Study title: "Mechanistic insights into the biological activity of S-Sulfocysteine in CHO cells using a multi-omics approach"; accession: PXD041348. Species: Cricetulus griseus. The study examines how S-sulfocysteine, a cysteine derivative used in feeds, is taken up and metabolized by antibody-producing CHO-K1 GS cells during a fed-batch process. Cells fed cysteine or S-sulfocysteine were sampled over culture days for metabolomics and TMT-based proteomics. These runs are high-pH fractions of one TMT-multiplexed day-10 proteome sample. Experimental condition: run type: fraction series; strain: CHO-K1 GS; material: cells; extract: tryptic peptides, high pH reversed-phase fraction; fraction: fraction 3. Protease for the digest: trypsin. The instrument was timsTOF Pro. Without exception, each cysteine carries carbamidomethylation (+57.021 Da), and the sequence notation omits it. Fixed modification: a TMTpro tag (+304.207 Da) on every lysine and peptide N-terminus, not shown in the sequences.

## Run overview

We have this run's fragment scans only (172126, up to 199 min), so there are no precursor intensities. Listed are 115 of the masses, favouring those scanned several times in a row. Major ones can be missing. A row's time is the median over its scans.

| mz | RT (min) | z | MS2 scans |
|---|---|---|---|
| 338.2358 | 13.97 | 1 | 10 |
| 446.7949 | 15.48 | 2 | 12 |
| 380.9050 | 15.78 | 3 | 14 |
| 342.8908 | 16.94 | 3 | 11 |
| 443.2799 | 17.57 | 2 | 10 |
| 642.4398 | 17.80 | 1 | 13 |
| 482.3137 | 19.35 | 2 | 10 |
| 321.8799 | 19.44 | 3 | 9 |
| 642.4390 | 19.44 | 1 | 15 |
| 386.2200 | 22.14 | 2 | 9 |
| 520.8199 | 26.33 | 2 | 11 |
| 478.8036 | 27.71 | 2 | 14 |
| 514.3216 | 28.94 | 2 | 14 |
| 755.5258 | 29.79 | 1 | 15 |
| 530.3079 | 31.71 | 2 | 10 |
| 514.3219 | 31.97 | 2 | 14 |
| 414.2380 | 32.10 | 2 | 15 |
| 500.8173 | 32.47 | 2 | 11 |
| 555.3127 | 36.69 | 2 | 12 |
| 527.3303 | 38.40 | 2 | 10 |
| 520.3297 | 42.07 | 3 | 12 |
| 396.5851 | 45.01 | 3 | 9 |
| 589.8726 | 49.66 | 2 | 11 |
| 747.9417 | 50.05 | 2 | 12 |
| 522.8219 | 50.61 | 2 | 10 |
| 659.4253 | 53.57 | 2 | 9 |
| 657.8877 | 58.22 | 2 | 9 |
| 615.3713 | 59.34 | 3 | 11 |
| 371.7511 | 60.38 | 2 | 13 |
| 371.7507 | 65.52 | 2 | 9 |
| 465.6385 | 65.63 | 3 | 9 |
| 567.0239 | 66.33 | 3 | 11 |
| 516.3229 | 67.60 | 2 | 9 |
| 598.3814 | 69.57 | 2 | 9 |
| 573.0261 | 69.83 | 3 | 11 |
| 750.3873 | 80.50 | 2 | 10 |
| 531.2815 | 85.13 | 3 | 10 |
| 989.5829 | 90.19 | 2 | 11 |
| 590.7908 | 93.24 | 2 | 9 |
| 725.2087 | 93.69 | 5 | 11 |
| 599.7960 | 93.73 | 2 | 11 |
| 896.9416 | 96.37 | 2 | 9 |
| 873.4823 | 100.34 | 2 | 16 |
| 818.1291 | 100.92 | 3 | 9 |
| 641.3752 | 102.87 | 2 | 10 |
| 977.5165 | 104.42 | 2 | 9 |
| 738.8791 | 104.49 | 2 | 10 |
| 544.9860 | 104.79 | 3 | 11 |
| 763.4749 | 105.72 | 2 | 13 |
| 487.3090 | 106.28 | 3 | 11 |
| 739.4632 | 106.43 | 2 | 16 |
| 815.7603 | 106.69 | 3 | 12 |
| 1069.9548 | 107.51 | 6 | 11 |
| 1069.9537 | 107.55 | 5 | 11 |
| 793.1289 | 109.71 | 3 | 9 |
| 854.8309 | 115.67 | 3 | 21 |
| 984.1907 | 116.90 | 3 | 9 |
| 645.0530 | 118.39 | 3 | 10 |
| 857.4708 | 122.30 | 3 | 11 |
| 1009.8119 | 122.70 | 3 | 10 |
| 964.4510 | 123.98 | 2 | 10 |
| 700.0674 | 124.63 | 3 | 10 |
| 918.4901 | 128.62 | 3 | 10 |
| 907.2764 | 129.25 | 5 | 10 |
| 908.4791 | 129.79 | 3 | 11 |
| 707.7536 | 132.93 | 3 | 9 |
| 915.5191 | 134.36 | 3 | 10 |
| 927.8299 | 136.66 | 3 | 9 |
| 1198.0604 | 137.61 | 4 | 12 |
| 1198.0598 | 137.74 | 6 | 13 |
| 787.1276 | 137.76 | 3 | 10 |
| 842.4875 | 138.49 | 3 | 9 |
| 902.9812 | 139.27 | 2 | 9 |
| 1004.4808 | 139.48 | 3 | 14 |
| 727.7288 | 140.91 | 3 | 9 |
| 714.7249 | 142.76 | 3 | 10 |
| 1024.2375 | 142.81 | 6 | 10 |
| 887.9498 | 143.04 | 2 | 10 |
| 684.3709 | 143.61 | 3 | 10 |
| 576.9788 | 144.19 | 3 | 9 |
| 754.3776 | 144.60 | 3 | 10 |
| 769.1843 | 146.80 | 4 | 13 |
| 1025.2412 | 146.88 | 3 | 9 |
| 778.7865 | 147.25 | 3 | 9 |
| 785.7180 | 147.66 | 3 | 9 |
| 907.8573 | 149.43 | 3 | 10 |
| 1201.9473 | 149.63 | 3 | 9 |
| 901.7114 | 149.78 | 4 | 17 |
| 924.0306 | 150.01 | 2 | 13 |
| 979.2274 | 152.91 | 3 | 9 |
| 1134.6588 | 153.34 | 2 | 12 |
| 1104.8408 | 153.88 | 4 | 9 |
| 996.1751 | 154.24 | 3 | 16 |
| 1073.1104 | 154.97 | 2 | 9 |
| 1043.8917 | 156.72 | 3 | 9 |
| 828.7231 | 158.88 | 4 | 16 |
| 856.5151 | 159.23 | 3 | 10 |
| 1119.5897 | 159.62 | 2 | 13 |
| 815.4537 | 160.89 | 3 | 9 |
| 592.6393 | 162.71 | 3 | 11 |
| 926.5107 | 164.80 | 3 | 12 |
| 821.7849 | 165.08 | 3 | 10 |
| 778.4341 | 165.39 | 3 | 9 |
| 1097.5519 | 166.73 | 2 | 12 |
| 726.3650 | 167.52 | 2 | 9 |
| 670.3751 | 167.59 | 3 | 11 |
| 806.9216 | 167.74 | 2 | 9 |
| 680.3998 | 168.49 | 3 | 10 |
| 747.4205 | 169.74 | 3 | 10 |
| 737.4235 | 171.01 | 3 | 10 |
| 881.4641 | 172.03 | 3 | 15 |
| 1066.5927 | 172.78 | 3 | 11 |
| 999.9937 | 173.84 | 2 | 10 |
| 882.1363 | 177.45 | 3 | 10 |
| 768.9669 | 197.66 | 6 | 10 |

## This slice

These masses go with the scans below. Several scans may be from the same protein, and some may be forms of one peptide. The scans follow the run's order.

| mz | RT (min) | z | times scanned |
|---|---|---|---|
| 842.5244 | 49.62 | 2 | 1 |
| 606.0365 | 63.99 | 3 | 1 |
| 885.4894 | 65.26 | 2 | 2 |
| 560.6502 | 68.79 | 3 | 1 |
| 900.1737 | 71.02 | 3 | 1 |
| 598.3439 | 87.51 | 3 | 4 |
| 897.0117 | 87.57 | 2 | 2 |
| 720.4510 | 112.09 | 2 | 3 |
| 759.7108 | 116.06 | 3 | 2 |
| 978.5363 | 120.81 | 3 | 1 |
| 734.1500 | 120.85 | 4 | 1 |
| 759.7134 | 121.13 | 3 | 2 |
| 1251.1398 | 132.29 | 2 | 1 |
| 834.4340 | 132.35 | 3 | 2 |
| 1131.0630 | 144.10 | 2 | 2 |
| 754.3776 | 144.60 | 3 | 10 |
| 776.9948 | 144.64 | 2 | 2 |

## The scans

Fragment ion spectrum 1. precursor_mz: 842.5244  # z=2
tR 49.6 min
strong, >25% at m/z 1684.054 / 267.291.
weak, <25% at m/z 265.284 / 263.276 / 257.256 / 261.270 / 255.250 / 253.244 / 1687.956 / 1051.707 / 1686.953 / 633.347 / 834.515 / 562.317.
Identified fragments: 1051.707 is y4+; 562.317 is b2+ +QE; 633.347 is b3+ +A; 1684.054 is precursor+
Matches:
1. QEAPAKK, 55%
Source protein: Ribosome-binding protein 1 (Rrbp1, A0A9J7G634), if the peptide is right

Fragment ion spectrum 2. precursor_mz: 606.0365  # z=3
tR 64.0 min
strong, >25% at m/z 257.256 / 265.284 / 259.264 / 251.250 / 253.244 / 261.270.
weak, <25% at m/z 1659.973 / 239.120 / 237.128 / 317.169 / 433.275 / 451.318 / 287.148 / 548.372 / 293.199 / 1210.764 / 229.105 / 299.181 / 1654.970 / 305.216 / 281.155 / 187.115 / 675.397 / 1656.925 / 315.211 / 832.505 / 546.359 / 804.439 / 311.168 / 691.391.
Identified fragments: 451.318 is y1+ +K; 433.275 is b1+ +Q; 546.359 is b2+ +L; 675.397 is b3+ +E; 804.439 is b4+ +E; 305.216 is cleaved tag
Matches:
1. QLEEKEK, 85%
Source protein: Ribosome-binding protein 1 (Rrbp1, A0A9J7G634)

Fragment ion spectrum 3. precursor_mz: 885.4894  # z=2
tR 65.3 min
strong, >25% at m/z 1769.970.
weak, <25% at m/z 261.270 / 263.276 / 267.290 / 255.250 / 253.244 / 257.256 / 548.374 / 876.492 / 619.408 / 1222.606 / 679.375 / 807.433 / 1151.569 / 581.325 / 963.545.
Identified fragments: 548.374 is y2+ +PK; 619.408 is y3+ +A; 963.545 is y6+ +SQE; 679.375 is b4+; 807.433 is b5+ +Q; 1151.569 is b8+ +SQE; 1222.606 is b9+ +A; 876.492 is precursor-H2O++; 1769.970 is precursor+
Matches:
1. SGMVQSQEAPK, 90%
Source protein: Ribosome-binding protein 1 (Rrbp1, A0A9J7G634)

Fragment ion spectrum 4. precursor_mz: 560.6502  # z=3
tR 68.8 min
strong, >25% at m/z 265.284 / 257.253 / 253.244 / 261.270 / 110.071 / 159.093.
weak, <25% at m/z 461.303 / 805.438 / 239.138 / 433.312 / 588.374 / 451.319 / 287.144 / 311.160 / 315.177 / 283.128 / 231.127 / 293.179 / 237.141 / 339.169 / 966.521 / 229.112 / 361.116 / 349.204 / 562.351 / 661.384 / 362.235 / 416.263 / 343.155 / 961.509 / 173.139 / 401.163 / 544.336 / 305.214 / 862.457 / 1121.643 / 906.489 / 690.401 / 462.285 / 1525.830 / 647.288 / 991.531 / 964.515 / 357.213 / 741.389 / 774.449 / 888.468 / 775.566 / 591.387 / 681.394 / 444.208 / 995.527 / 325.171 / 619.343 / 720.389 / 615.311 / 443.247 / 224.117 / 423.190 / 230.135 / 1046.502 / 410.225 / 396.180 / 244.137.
Identified fragments: 451.319 is y1+ +K; 588.374 is y2+ +H; 774.449 is y3+ +W; 362.235 is b1+ +G; 461.303 is b2+ +V; 562.351 is b3+ +T; 690.401 is b4+ +Q; 805.438 is b5+ +D; 906.489 is b6+ +T; 615.311 is b8++ +WH; 544.336 is b3-H2O+; 888.468 is b6-H2O+; 433.312 is a2+; 444.208 is internal VTQD; 110.071 is immonium H; 159.093 is immonium W; 305.214 is cleaved tag
Matches:
1. GVTQDTWHK, 98%
Source protein: Ribosome-binding protein 1 (Rrbp1, A0A9J7G634)

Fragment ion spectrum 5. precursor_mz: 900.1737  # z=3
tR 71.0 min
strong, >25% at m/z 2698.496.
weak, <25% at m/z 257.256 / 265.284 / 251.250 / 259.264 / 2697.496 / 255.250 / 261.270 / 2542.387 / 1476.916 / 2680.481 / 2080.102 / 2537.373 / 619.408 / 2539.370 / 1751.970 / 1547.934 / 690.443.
Relative to scan 3, this peptide measures about 928.54 Da heavier. Shifted by that mass: that scan's b8+ to 2080.102 (b14+ here), y2+ to 1476.916 (y8+ here), y3+ to 1547.934 (y9+ here).
Identified fragments: 619.408 is y3+ +PAK; 690.443 is y4+ +A; 1476.916 is y8+; 1547.934 is y9+ +A; 1751.970 is b11+; 2080.102 is b14+ +QEA; 2698.496 is precursor+
Matches:
1. SGMVQSQEAPKQEAPAK, 90%
Source protein: Ribosome-binding protein 1 (Rrbp1, A0A9J7G634)

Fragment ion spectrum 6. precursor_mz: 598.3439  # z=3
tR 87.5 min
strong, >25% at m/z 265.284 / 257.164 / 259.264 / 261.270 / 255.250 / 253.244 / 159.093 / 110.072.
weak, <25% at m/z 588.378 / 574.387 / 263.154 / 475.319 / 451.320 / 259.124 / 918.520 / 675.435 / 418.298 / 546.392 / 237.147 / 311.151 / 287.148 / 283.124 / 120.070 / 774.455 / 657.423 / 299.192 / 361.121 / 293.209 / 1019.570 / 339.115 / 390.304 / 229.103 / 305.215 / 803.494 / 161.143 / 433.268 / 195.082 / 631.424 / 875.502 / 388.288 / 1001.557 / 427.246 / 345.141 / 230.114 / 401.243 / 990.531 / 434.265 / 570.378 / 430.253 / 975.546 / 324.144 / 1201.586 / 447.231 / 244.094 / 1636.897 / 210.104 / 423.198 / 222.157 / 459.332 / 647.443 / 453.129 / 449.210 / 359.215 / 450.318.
Compared with scan 4, this peptide measures about 113.08 Da heavier. The peaks in common include that scan's y1+, y2+ and y3+. Moved by the same mass: that scan's b1+ to 475.319 (b2+ here), b2+ to 574.387 (b3+ here), b3+ to 675.435 (b4+ here), b4+ to 803.494 (b5+ here), b5+ to 918.520 (b6+ here).
Identified fragments: 451.320 is y1+ +K; 588.378 is y2+ +H; 774.455 is y3+ +W; 875.502 is y4+ +T; 990.531 is y5+ +D; 418.298 is b1+ +I; 475.319 is b2+ +G; 574.387 is b3+ +V; 675.435 is b4+ +T; 803.494 is b5+ +Q; 918.520 is b6+ +D; 1019.570 is b7+ +T; 657.423 is b4-H2O+; 1001.557 is b7-H2O+; 390.304 is a1+; 546.392 is a3+; 647.443 is a4+; 345.141 is internal TQD; 110.072 is immonium H; 159.093 is immonium W; 305.215 is cleaved tag
Matches:
1. IGVTQDTWHK, 99%
Source protein: Ribosome-binding protein 1 (Rrbp1, A0A9J7G634)

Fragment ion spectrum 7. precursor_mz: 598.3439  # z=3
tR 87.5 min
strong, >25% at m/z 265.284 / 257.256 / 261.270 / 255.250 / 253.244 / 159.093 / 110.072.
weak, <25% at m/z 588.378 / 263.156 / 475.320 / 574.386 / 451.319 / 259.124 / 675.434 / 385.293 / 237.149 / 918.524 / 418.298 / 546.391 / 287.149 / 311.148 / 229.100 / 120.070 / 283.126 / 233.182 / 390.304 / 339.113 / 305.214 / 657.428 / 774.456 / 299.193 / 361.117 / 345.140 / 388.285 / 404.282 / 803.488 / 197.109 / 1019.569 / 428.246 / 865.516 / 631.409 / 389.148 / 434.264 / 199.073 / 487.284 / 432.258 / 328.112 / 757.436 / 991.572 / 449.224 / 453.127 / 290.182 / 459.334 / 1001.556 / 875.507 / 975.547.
Same precursor as scan 6 and at about the same time. Shared peaks include scan 6's b4+, b5+, b6+, b7+, y1+, y2+, y3+ and y4+.
Identified fragments: 451.319 is y1+ +K; 588.378 is y2+ +H; 774.456 is y3+ +W; 875.507 is y4+ +T; 418.298 is b1+ +I; 475.320 is b2+ +G; 574.386 is b3+ +V; 675.434 is b4+ +T; 803.488 is b5+ +Q; 918.524 is b6+ +D; 1019.569 is b7+ +T; 757.436 is y3-NH3+; 657.428 is b4-H2O+; 1001.556 is b7-H2O+; 390.304 is a1+; 546.391 is a3+; 991.572 is a7+; 345.140 is internal TQD; 110.072 is immonium H; 159.093 is immonium W; 305.214 is cleaved tag
Matches:
1. IGVTQDTWHK, 99%
Source protein: Ribosome-binding protein 1 (Rrbp1, A0A9J7G634)

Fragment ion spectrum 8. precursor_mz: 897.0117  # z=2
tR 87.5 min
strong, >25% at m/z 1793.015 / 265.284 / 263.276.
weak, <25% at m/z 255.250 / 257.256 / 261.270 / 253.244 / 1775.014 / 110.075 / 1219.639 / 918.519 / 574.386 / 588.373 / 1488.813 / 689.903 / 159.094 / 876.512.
The same neutral mass as scan 6, at another charge and at about the same time. Shared peaks include scan 6's b3+, b6+ and y2+.
Identified fragments: 588.373 is y2+ +HK; 1219.639 is y7+; 574.386 is b3+ +IGV; 918.519 is b6+ +TQD; 1793.015 is precursor+; 159.094 is immonium W
Matches:
1. IGVTQDTWHK, 90%
Source protein: Ribosome-binding protein 1 (Rrbp1, A0A9J7G634)

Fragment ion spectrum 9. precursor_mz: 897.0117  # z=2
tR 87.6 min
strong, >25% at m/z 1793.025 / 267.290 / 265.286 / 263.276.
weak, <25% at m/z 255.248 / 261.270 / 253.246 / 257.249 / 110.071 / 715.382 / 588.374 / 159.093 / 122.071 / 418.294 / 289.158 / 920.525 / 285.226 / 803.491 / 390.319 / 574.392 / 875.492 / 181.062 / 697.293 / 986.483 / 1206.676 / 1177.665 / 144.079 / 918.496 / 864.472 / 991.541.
The same neutral mass as scan 6, in a different charge state and at about the same time. The peaks in common include that scan's b1+, b3+, b5+, y2+ and y4+.
Identified fragments: 588.374 is y2+ +HK; 875.492 is y4+ +TW; 418.294 is b1+ +I; 574.392 is b3+ +GV; 803.491 is b5+ +TQ; 918.496 is b6+ +D; 110.071 is immonium H; 159.093 is immonium W
Matches:
1. IGVTQDTWHK, 90%
Source protein: Ribosome-binding protein 1 (Rrbp1, A0A9J7G634)

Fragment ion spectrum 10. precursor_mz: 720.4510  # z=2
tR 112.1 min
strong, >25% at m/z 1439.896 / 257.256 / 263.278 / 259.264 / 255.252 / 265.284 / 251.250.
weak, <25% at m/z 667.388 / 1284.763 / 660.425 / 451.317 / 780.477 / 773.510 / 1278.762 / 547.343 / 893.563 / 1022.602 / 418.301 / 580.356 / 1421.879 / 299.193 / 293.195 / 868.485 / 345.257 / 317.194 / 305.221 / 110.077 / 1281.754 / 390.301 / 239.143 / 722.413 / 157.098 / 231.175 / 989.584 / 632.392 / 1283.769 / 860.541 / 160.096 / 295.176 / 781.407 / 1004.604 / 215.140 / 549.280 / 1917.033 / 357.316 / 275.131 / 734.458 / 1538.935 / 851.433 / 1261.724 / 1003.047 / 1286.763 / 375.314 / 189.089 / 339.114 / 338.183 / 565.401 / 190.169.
Identified fragments: 451.317 is y1+ +K; 580.356 is y2+ +E; 667.388 is y3+ +S; 780.477 is y4+ +L; 893.563 is y5+ +I; 1022.602 is y6+ +E; 418.301 is b1+ +I; 547.343 is b2+ +E; 660.425 is b3+ +I; 773.510 is b4+ +L; 860.541 is b5+ +S; 989.584 is b6+ +E; 1004.604 is y6-H2O+; 390.301 is a1+; 1439.896 is precursor+
Matches:
1. IEILSEK, 85%
Source protein: Ribosome-binding protein 1 (Rrbp1, A0A9J7G634)

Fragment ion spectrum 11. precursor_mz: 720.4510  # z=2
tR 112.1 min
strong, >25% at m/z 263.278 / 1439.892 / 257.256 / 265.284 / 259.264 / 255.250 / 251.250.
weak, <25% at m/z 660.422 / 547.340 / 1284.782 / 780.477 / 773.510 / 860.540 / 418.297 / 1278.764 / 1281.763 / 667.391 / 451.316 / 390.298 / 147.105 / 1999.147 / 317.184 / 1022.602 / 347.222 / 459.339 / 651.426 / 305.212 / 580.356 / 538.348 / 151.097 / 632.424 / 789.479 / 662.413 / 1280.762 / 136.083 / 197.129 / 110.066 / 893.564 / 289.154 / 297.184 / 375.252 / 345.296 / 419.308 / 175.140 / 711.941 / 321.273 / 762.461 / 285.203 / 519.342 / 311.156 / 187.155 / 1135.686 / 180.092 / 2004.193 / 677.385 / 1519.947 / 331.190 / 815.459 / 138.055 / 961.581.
Same precursor as scan 10 and at about the same time. Recurring here: that scan's b4+, b5+, y1+, y2+, y3+, y4+, y5+ and y6+.
Identified fragments: 451.316 is y1+ +K; 580.356 is y2+ +E; 667.391 is y3+ +S; 780.477 is y4+ +L; 893.564 is y5+ +I; 1022.602 is y6+ +E; 418.297 is b1+ +I; 547.340 is b2+ +E; 660.422 is b3+ +I; 773.510 is b4+ +L; 860.540 is b5+ +S; 762.461 is y4-H2O+; 390.298 is a1+; 519.342 is a2+; 632.424 is a3+; 711.941 is precursor-NH3++; 1439.892 is precursor+; 305.212 is cleaved tag
Matches:
1. IEILSEK, 85%
Source protein: Ribosome-binding protein 1 (Rrbp1, A0A9J7G634)

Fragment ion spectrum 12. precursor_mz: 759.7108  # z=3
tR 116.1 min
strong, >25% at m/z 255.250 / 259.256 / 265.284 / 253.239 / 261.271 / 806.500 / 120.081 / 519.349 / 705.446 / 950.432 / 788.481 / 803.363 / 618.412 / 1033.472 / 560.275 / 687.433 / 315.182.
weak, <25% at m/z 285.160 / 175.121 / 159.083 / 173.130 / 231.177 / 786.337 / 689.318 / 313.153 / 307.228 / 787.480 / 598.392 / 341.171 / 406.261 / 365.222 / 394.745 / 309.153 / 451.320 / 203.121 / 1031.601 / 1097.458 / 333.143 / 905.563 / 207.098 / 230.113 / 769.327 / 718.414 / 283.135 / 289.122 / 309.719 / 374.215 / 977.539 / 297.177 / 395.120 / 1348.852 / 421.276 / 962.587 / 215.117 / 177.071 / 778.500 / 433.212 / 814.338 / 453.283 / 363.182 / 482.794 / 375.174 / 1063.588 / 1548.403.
Identified fragments: 175.121 is y1+ +R; 374.215 is y3+ +AQ; 560.275 is y5+ +GE; 689.318 is y6+ +E; 803.363 is y7+ +N; 950.432 is y8+ +F; 1097.458 is y9+ +M[Oxidation]; 406.261 is b1+ +T; 519.349 is b2+ +L; 618.412 is b3+ +V; 705.446 is b4+ +S; 806.500 is b5+ +T; 905.563 is b6+ +V; 962.587 is b7+ +G; 786.337 is y7-NH3+; 1033.472 is y9-CH4SO+; 687.433 is b4-H2O+; 788.481 is b5-H2O+; 1031.601 is b8-H2O+; 778.500 is a5+; 120.081 is immonium F
Matches:
1. TLVSTVGSMM[Oxidation]FNEGEAQR, 80%
2. TLVSTVGSM[Oxidation]MFNEGEAQR, 20%
Localization is not certain.
Source protein: Ribosome-binding protein 1 (Rrbp1, A0A9J7G634)

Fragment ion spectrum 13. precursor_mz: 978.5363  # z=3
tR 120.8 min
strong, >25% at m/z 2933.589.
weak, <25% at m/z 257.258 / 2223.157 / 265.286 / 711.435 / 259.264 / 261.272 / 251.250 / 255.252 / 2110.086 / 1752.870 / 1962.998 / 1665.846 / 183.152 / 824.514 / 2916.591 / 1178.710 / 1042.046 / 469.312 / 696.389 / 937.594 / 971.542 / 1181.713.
Identified fragments: 711.435 is y3+ +PYK; 824.514 is y4+ +L; 1181.713 is y7+ +PLF; 937.594 is b3+ +KAE; 1178.710 is b6+ +PGS; 1665.846 is b10+; 1752.870 is b11+ +S; 1962.998 is b13+ +PL; 2110.086 is b14+ +F; 2223.157 is b15+ +L; 2933.589 is precursor+
Matches:
1. KAEPGSPDCDSPLFLPYK, 90%
Source protein: Ribosome-binding protein 1 (Rrbp1, A0A9J7G634)

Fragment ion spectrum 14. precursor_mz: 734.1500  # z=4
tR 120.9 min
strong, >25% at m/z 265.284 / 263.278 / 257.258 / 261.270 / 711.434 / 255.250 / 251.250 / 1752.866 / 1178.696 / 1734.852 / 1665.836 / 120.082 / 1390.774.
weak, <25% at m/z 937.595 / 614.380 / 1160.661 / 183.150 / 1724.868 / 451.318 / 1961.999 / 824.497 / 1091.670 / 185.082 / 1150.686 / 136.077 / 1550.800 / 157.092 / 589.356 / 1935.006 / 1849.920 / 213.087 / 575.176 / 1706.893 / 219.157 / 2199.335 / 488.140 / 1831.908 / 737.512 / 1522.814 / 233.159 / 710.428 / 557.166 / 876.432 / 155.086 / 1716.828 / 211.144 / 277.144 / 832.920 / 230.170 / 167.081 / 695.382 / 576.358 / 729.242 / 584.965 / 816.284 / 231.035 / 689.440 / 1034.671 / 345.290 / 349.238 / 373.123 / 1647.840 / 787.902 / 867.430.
Same neutral mass as scan 13, in a different charge state and at about the same time. Recurring here: scan 13's b3+, b6+, b10+, b11+ and y3+.
Identified fragments: 451.318 is y1+ +K; 614.380 is y2+ +Y; 711.434 is y3+ +P; 737.512 is b1+ +K; 937.595 is b3+ +AE; 1091.670 is b5+ +PG; 1178.696 is b6+ +S; 1390.774 is b8+ +PD; 1550.800 is b9+ +C; 1665.836 is b10+ +D; 1752.866 is b11+ +S; 1849.920 is b12+ +P; 1647.840 is b10-H2O+; 1734.852 is b11-H2O+; 1831.908 is b12-H2O+; 1522.814 is a9+; 1724.868 is a11+; 488.140 is internal PDCD; 575.176 is internal PDCDS; 120.082 is immonium F; 136.077 is immonium Y
Matches:
1. KAEPGSPDCDSPLFLPYK, 99%
Source protein: Ribosome-binding protein 1 (Rrbp1, A0A9J7G634)

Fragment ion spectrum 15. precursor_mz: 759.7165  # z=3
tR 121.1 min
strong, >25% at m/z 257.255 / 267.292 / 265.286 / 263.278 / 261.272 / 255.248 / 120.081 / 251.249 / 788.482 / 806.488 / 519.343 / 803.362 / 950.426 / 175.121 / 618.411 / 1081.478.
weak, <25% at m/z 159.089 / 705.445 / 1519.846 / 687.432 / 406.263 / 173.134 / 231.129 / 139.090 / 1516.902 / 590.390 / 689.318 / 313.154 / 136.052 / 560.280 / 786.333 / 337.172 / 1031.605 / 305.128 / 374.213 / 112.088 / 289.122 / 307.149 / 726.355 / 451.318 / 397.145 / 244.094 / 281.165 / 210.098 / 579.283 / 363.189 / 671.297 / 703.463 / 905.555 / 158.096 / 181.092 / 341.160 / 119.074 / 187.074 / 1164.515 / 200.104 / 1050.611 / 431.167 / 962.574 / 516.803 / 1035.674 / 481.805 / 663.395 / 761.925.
Identified fragments: 175.121 is y1+ +R; 374.213 is y3+ +AQ; 560.280 is y5+ +GE; 689.318 is y6+ +E; 803.362 is y7+ +N; 950.426 is y8+ +F; 1081.478 is y9+ +M; 406.263 is b1+ +T; 519.343 is b2+ +L; 618.411 is b3+ +V; 705.445 is b4+ +S; 806.488 is b5+ +T; 905.555 is b6+ +V; 962.574 is b7+ +G; 786.333 is y7-NH3+; 687.432 is b4-H2O+; 788.482 is b5-H2O+; 1031.605 is b8-H2O+; 112.088 is immonium R-NH3; 120.081 is immonium F
Matches:
1. TLVSTVGSM[Oxidation]MFNEGEAQR, 85%
2. TLVSTVGSMM[Oxidation]FNEGEAQR, 5%
Localization is not certain.
Source protein: Ribosome-binding protein 1 (Rrbp1, A0A9J7G634)

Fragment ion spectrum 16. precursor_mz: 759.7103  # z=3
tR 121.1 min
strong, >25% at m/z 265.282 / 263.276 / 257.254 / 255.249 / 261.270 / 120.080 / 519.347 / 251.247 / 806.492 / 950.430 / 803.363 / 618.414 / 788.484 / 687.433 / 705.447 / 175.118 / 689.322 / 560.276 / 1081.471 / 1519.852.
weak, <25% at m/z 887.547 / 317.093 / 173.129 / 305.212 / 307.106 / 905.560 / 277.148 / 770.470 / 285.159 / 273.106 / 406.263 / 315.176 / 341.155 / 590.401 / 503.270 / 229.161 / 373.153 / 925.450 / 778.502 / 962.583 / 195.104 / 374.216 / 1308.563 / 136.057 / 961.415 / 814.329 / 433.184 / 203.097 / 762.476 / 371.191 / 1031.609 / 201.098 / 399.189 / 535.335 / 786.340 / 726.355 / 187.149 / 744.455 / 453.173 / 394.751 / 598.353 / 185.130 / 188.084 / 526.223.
Same precursor as scan 15 and at about the same time. Recurring here: scan 15's b7+, y1+, y3+, y5+, y6+, y7+, y8+ and y9+.
Identified fragments: 175.118 is y1+ +R; 374.216 is y3+ +AQ; 560.276 is y5+ +GE; 689.322 is y6+ +E; 803.363 is y7+ +N; 950.430 is y8+ +F; 1081.471 is y9+ +M; 406.263 is b1+ +T; 519.347 is b2+ +L; 618.414 is b3+ +V; 705.447 is b4+ +S; 806.492 is b5+ +T; 905.560 is b6+ +V; 962.583 is b7+ +G; 786.340 is y7-NH3+; 1308.563 is y12-CH4SO+; 687.433 is b4-H2O+; 788.484 is b5-H2O+; 887.547 is b6-H2O+; 1031.609 is b8-H2O+; 778.502 is a5+; 120.080 is immonium F; 305.212 is cleaved tag
Matches:
1. TLVSTVGSM[Oxidation]MFNEGEAQR, 95%
Source protein: Ribosome-binding protein 1 (Rrbp1, A0A9J7G634)

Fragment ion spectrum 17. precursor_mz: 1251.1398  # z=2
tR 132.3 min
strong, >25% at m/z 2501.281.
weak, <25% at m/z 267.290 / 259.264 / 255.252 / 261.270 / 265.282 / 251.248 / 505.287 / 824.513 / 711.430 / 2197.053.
Identified fragments: 711.430 is y3+ +PYK; 824.513 is y4+ +L; 505.287 is b2+ +AE; 2501.281 is precursor+
Matches:
1. AEPGSPDCDSPLFLPYK, 60%
Source protein: Ribosome-binding protein 1 (Rrbp1, A0A9J7G634), if the peptide is right

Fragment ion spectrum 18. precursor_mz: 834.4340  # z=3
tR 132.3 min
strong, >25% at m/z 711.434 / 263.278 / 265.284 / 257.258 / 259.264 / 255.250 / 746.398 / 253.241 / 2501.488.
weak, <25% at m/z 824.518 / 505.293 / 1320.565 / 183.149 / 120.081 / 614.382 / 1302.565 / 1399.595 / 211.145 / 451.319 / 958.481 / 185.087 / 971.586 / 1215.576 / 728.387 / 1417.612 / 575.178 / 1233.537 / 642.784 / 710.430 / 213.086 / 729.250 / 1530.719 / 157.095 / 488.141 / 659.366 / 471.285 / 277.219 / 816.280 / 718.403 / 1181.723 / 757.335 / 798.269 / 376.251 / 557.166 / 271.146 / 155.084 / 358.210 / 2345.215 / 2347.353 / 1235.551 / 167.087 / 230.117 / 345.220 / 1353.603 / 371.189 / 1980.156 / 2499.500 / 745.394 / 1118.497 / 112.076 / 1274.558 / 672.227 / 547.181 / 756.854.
Against scan 14, the neutral mass is about 432.29 Da lighter. The peaks in common include that scan's y1+, y2+ and y3+. Shifted by that mass: that scan's b3+ to 505.293 (b2+ here), b5+ to 659.366 (b4+ here), b6+ to 746.398 (b5+ here), b8+ to 958.481 (b7+ here), b10+ to 1233.537 (b9+ here).
Identified fragments: 451.319 is y1+ +K; 614.382 is y2+ +Y; 711.434 is y3+ +P; 824.518 is y4+ +L; 971.586 is y5+ +F; 1181.723 is y7+ +PL; 376.251 is b1+ +A; 505.293 is b2+ +E; 659.366 is b4+ +PG; 746.398 is b5+ +S; 958.481 is b7+ +PD; 1233.537 is b9+ +CD; 1320.565 is b10+ +S; 1417.612 is b11+ +P; 728.387 is b5-H2O+; 1302.565 is b10-H2O+; 718.403 is a5+; 358.210 is internal PLF; 488.141 is internal PDCD; 575.178 is internal PDCDS; 672.227 is internal PDCDSP; 120.081 is immonium F
Matches:
1. AEPGSPDCDSPLFLPYK, 99%
Source protein: Ribosome-binding protein 1 (Rrbp1, A0A9J7G634)

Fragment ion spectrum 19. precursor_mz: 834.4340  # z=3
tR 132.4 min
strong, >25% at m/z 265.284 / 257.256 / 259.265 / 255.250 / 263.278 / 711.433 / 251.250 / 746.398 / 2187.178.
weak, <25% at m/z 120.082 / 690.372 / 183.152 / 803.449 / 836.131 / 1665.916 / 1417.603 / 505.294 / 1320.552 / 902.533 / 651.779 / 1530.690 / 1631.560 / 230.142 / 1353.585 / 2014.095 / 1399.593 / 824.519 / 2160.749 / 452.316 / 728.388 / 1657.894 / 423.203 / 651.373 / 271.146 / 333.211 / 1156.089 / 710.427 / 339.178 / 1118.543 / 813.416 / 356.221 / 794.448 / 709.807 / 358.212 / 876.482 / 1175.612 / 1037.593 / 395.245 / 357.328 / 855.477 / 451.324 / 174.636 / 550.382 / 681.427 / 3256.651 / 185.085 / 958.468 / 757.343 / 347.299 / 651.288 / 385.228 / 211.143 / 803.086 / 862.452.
The same precursor as scan 18 and at about the same time. The peaks in common include scan 18's b2+, b5+, b7+, b10+, b11+, y1+, y3+ and y4+.
Identified fragments: 451.324 is y1+ +K; 711.433 is y3+ +PY; 356.221 is y3++; 824.519 is y4+ +L; 505.294 is b2+ +AE; 746.398 is b5+ +PGS; 958.468 is b7+ +PD; 1320.552 is b10+ +CDS; 1417.603 is b11+ +P; 1530.690 is b12+ +L; 728.388 is b5-H2O+; 1399.593 is b11-H2O+; 358.212 is internal PLF; 120.082 is immonium F
Matches:
1. AEPGSPDCDSPLFLPYK, 99%
Source protein: Ribosome-binding protein 1 (Rrbp1, A0A9J7G634)

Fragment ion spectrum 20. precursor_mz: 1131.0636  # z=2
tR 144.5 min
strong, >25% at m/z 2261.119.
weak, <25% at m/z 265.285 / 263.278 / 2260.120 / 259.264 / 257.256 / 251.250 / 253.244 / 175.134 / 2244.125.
Identified fragments: 2261.119 is precursor+
Matches:
1. TLVSTVGSMMFNEGEAQR, 60%
Source protein: Ribosome-binding protein 1 (Rrbp1, A0A9J7G634), if the peptide is right

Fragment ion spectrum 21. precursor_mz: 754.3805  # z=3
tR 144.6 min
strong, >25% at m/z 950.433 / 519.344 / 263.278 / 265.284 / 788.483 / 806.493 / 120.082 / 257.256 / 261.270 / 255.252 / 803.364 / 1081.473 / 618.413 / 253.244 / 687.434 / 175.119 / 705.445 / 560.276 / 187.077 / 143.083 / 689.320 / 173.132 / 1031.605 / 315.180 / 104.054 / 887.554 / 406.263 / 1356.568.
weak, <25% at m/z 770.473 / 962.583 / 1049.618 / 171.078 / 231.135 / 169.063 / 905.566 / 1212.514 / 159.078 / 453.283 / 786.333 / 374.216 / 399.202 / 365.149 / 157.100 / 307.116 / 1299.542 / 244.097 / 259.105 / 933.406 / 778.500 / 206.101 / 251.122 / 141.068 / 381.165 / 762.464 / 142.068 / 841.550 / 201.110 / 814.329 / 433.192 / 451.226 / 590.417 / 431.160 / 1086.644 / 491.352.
Against scan 16, the neutral mass is about 15.99 Da lighter. The peaks in common include that scan's b7+, y1+, y3+, y5+, y6+, y7+, y8+ and y9+.
Identified fragments: 175.119 is y1+ +R; 374.216 is y3+ +AQ; 560.276 is y5+ +GE; 689.320 is y6+ +E; 803.364 is y7+ +N; 950.433 is y8+ +F; 1081.473 is y9+ +M; 1212.514 is y10+ +M; 1299.542 is y11+ +S; 1356.568 is y12+ +G; 406.263 is b1+ +T; 519.344 is b2+ +L; 618.413 is b3+ +V; 705.445 is b4+ +S; 806.493 is b5+ +T; 905.566 is b6+ +V; 962.583 is b7+ +G; 1049.618 is b8+ +S; 786.333 is y7-NH3+; 933.406 is y8-NH3+; 687.434 is b4-H2O+; 788.483 is b5-H2O+; 887.554 is b6-H2O+; 1031.605 is b8-H2O+; 491.352 is a2+; 590.417 is a3+; 778.500 is a5+; 104.054 is immonium M; 120.082 is immonium F
Matches:
1. TLVSTVGSMMFNEGEAQR, 99%
Source protein: Ribosome-binding protein 1 (Rrbp1, A0A9J7G634)

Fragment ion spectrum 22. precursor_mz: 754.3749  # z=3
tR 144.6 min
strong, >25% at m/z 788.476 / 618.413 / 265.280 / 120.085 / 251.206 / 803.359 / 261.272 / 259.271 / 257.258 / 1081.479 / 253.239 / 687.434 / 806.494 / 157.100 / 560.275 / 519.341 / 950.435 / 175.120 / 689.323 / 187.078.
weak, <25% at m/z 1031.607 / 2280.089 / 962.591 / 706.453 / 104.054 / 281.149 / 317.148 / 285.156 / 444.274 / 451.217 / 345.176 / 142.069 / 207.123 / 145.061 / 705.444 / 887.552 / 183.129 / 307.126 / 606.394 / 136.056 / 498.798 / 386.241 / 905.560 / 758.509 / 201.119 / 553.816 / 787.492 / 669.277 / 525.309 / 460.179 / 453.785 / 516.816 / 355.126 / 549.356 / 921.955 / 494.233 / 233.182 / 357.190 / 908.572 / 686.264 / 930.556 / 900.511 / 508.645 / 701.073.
The same precursor as scan 21 and at about the same time. Recurring here: scan 21's b6+, b7+, y1+, y5+, y6+, y7+, y8+ and y9+.
Identified fragments: 175.120 is y1+ +R; 560.275 is y5+; 689.323 is y6+ +E; 803.359 is y7+ +N; 950.435 is y8+ +F; 1081.479 is y9+ +M; 519.341 is b2+ +TL; 618.413 is b3+ +V; 705.444 is b4+ +S; 806.494 is b5+ +T; 905.560 is b6+ +V; 962.591 is b7+ +G; 357.190 is y3-NH3+; 687.434 is b4-H2O+; 788.476 is b5-H2O+; 887.552 is b6-H2O+; 1031.607 is b8-H2O+; 145.061 is internal GS; 345.176 is internal STVG; 104.054 is immonium M
Matches:
1. TLVSTVGSMMFNEGEAQR, 99%
Source protein: Ribosome-binding protein 1 (Rrbp1, A0A9J7G634)

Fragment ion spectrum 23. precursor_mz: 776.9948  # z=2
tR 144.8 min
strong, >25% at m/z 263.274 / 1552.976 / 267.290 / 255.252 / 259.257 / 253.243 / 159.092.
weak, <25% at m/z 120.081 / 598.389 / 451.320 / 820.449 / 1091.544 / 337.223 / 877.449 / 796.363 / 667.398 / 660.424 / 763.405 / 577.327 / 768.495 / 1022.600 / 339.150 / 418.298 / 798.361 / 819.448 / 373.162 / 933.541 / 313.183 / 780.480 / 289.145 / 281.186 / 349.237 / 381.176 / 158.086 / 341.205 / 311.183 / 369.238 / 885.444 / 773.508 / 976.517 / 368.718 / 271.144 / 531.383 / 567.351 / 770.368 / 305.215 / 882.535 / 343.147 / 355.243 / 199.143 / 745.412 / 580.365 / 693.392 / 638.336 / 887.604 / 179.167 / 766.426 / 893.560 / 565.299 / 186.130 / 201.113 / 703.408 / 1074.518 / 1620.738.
Compared with scan 10, this peptide measures about 113.09 Da heavier. Recurring here: scan 10's b1+, y1+, y2+, y3+, y4+, y5+ and y6+. Shifted by that mass: that scan's b2+ to 660.424 (b3+ here), b3+ to 773.508 (b4+ here).
Identified fragments: 451.320 is y1+ +K; 580.365 is y2+ +E; 667.398 is y3+ +S; 780.480 is y4+ +L; 893.560 is y5+ +I; 1022.600 is y6+ +E; 418.298 is b1+ +L; 531.383 is b2+ +I; 660.424 is b3+ +E; 773.508 is b4+ +I; 1552.976 is precursor+; 305.215 is cleaved tag
Matches:
1. LIEILSEK, 90%
Source protein: Ribosome-binding protein 1 (Rrbp1, A0A9J7G634)

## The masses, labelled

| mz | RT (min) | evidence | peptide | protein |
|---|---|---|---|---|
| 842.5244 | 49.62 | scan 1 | QEAPAKK (uncertain) | Rrbp1, if the peptide is right |
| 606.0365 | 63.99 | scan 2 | QLEEKEK | Rrbp1 |
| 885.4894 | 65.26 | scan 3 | SGMVQSQEAPK | Rrbp1 |
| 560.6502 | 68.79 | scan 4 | GVTQDTWHK | Rrbp1 |
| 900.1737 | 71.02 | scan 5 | SGMVQSQEAPKQEAPAK | Rrbp1 |
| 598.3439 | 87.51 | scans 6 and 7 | IGVTQDTWHK | Rrbp1 |
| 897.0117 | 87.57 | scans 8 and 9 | IGVTQDTWHK | Rrbp1 |
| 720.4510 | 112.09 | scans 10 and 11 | IEILSEK | Rrbp1 |
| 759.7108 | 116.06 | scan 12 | TLVSTVGSMM[Oxidation]FNEGEAQR (site uncertain) | Rrbp1 |
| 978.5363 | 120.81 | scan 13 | KAEPGSPDCDSPLFLPYK | Rrbp1 |
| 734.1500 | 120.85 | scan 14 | KAEPGSPDCDSPLFLPYK | Rrbp1 |
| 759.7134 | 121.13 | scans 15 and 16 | TLVSTVGSM[Oxidation]MFNEGEAQR | Rrbp1 |
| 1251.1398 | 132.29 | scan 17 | AEPGSPDCDSPLFLPYK (uncertain) | Rrbp1, if the peptide is right |
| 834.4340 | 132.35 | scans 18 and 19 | AEPGSPDCDSPLFLPYK | Rrbp1 |
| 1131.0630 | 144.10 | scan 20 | TLVSTVGSMMFNEGEAQR (uncertain) | Rrbp1, if the peptide is right |
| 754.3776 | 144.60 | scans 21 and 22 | TLVSTVGSMMFNEGEAQR | Rrbp1 |
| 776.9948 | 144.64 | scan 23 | LIEILSEK | Rrbp1 |

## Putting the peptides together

- Scans 2, 3, 4, 5, 6, 7, 8, 9, 10, 11, 12, 13, 14, 15, 16, 18, 19, 21, 22 and 23: 10 peptides of Ribosome-binding protein 1 (Rrbp1, A0A9J7G634). These scans cover residues 732-748, 756-809 and 823-829 of its 1526 residues. Scans 1, 17 and 20 may belong here too.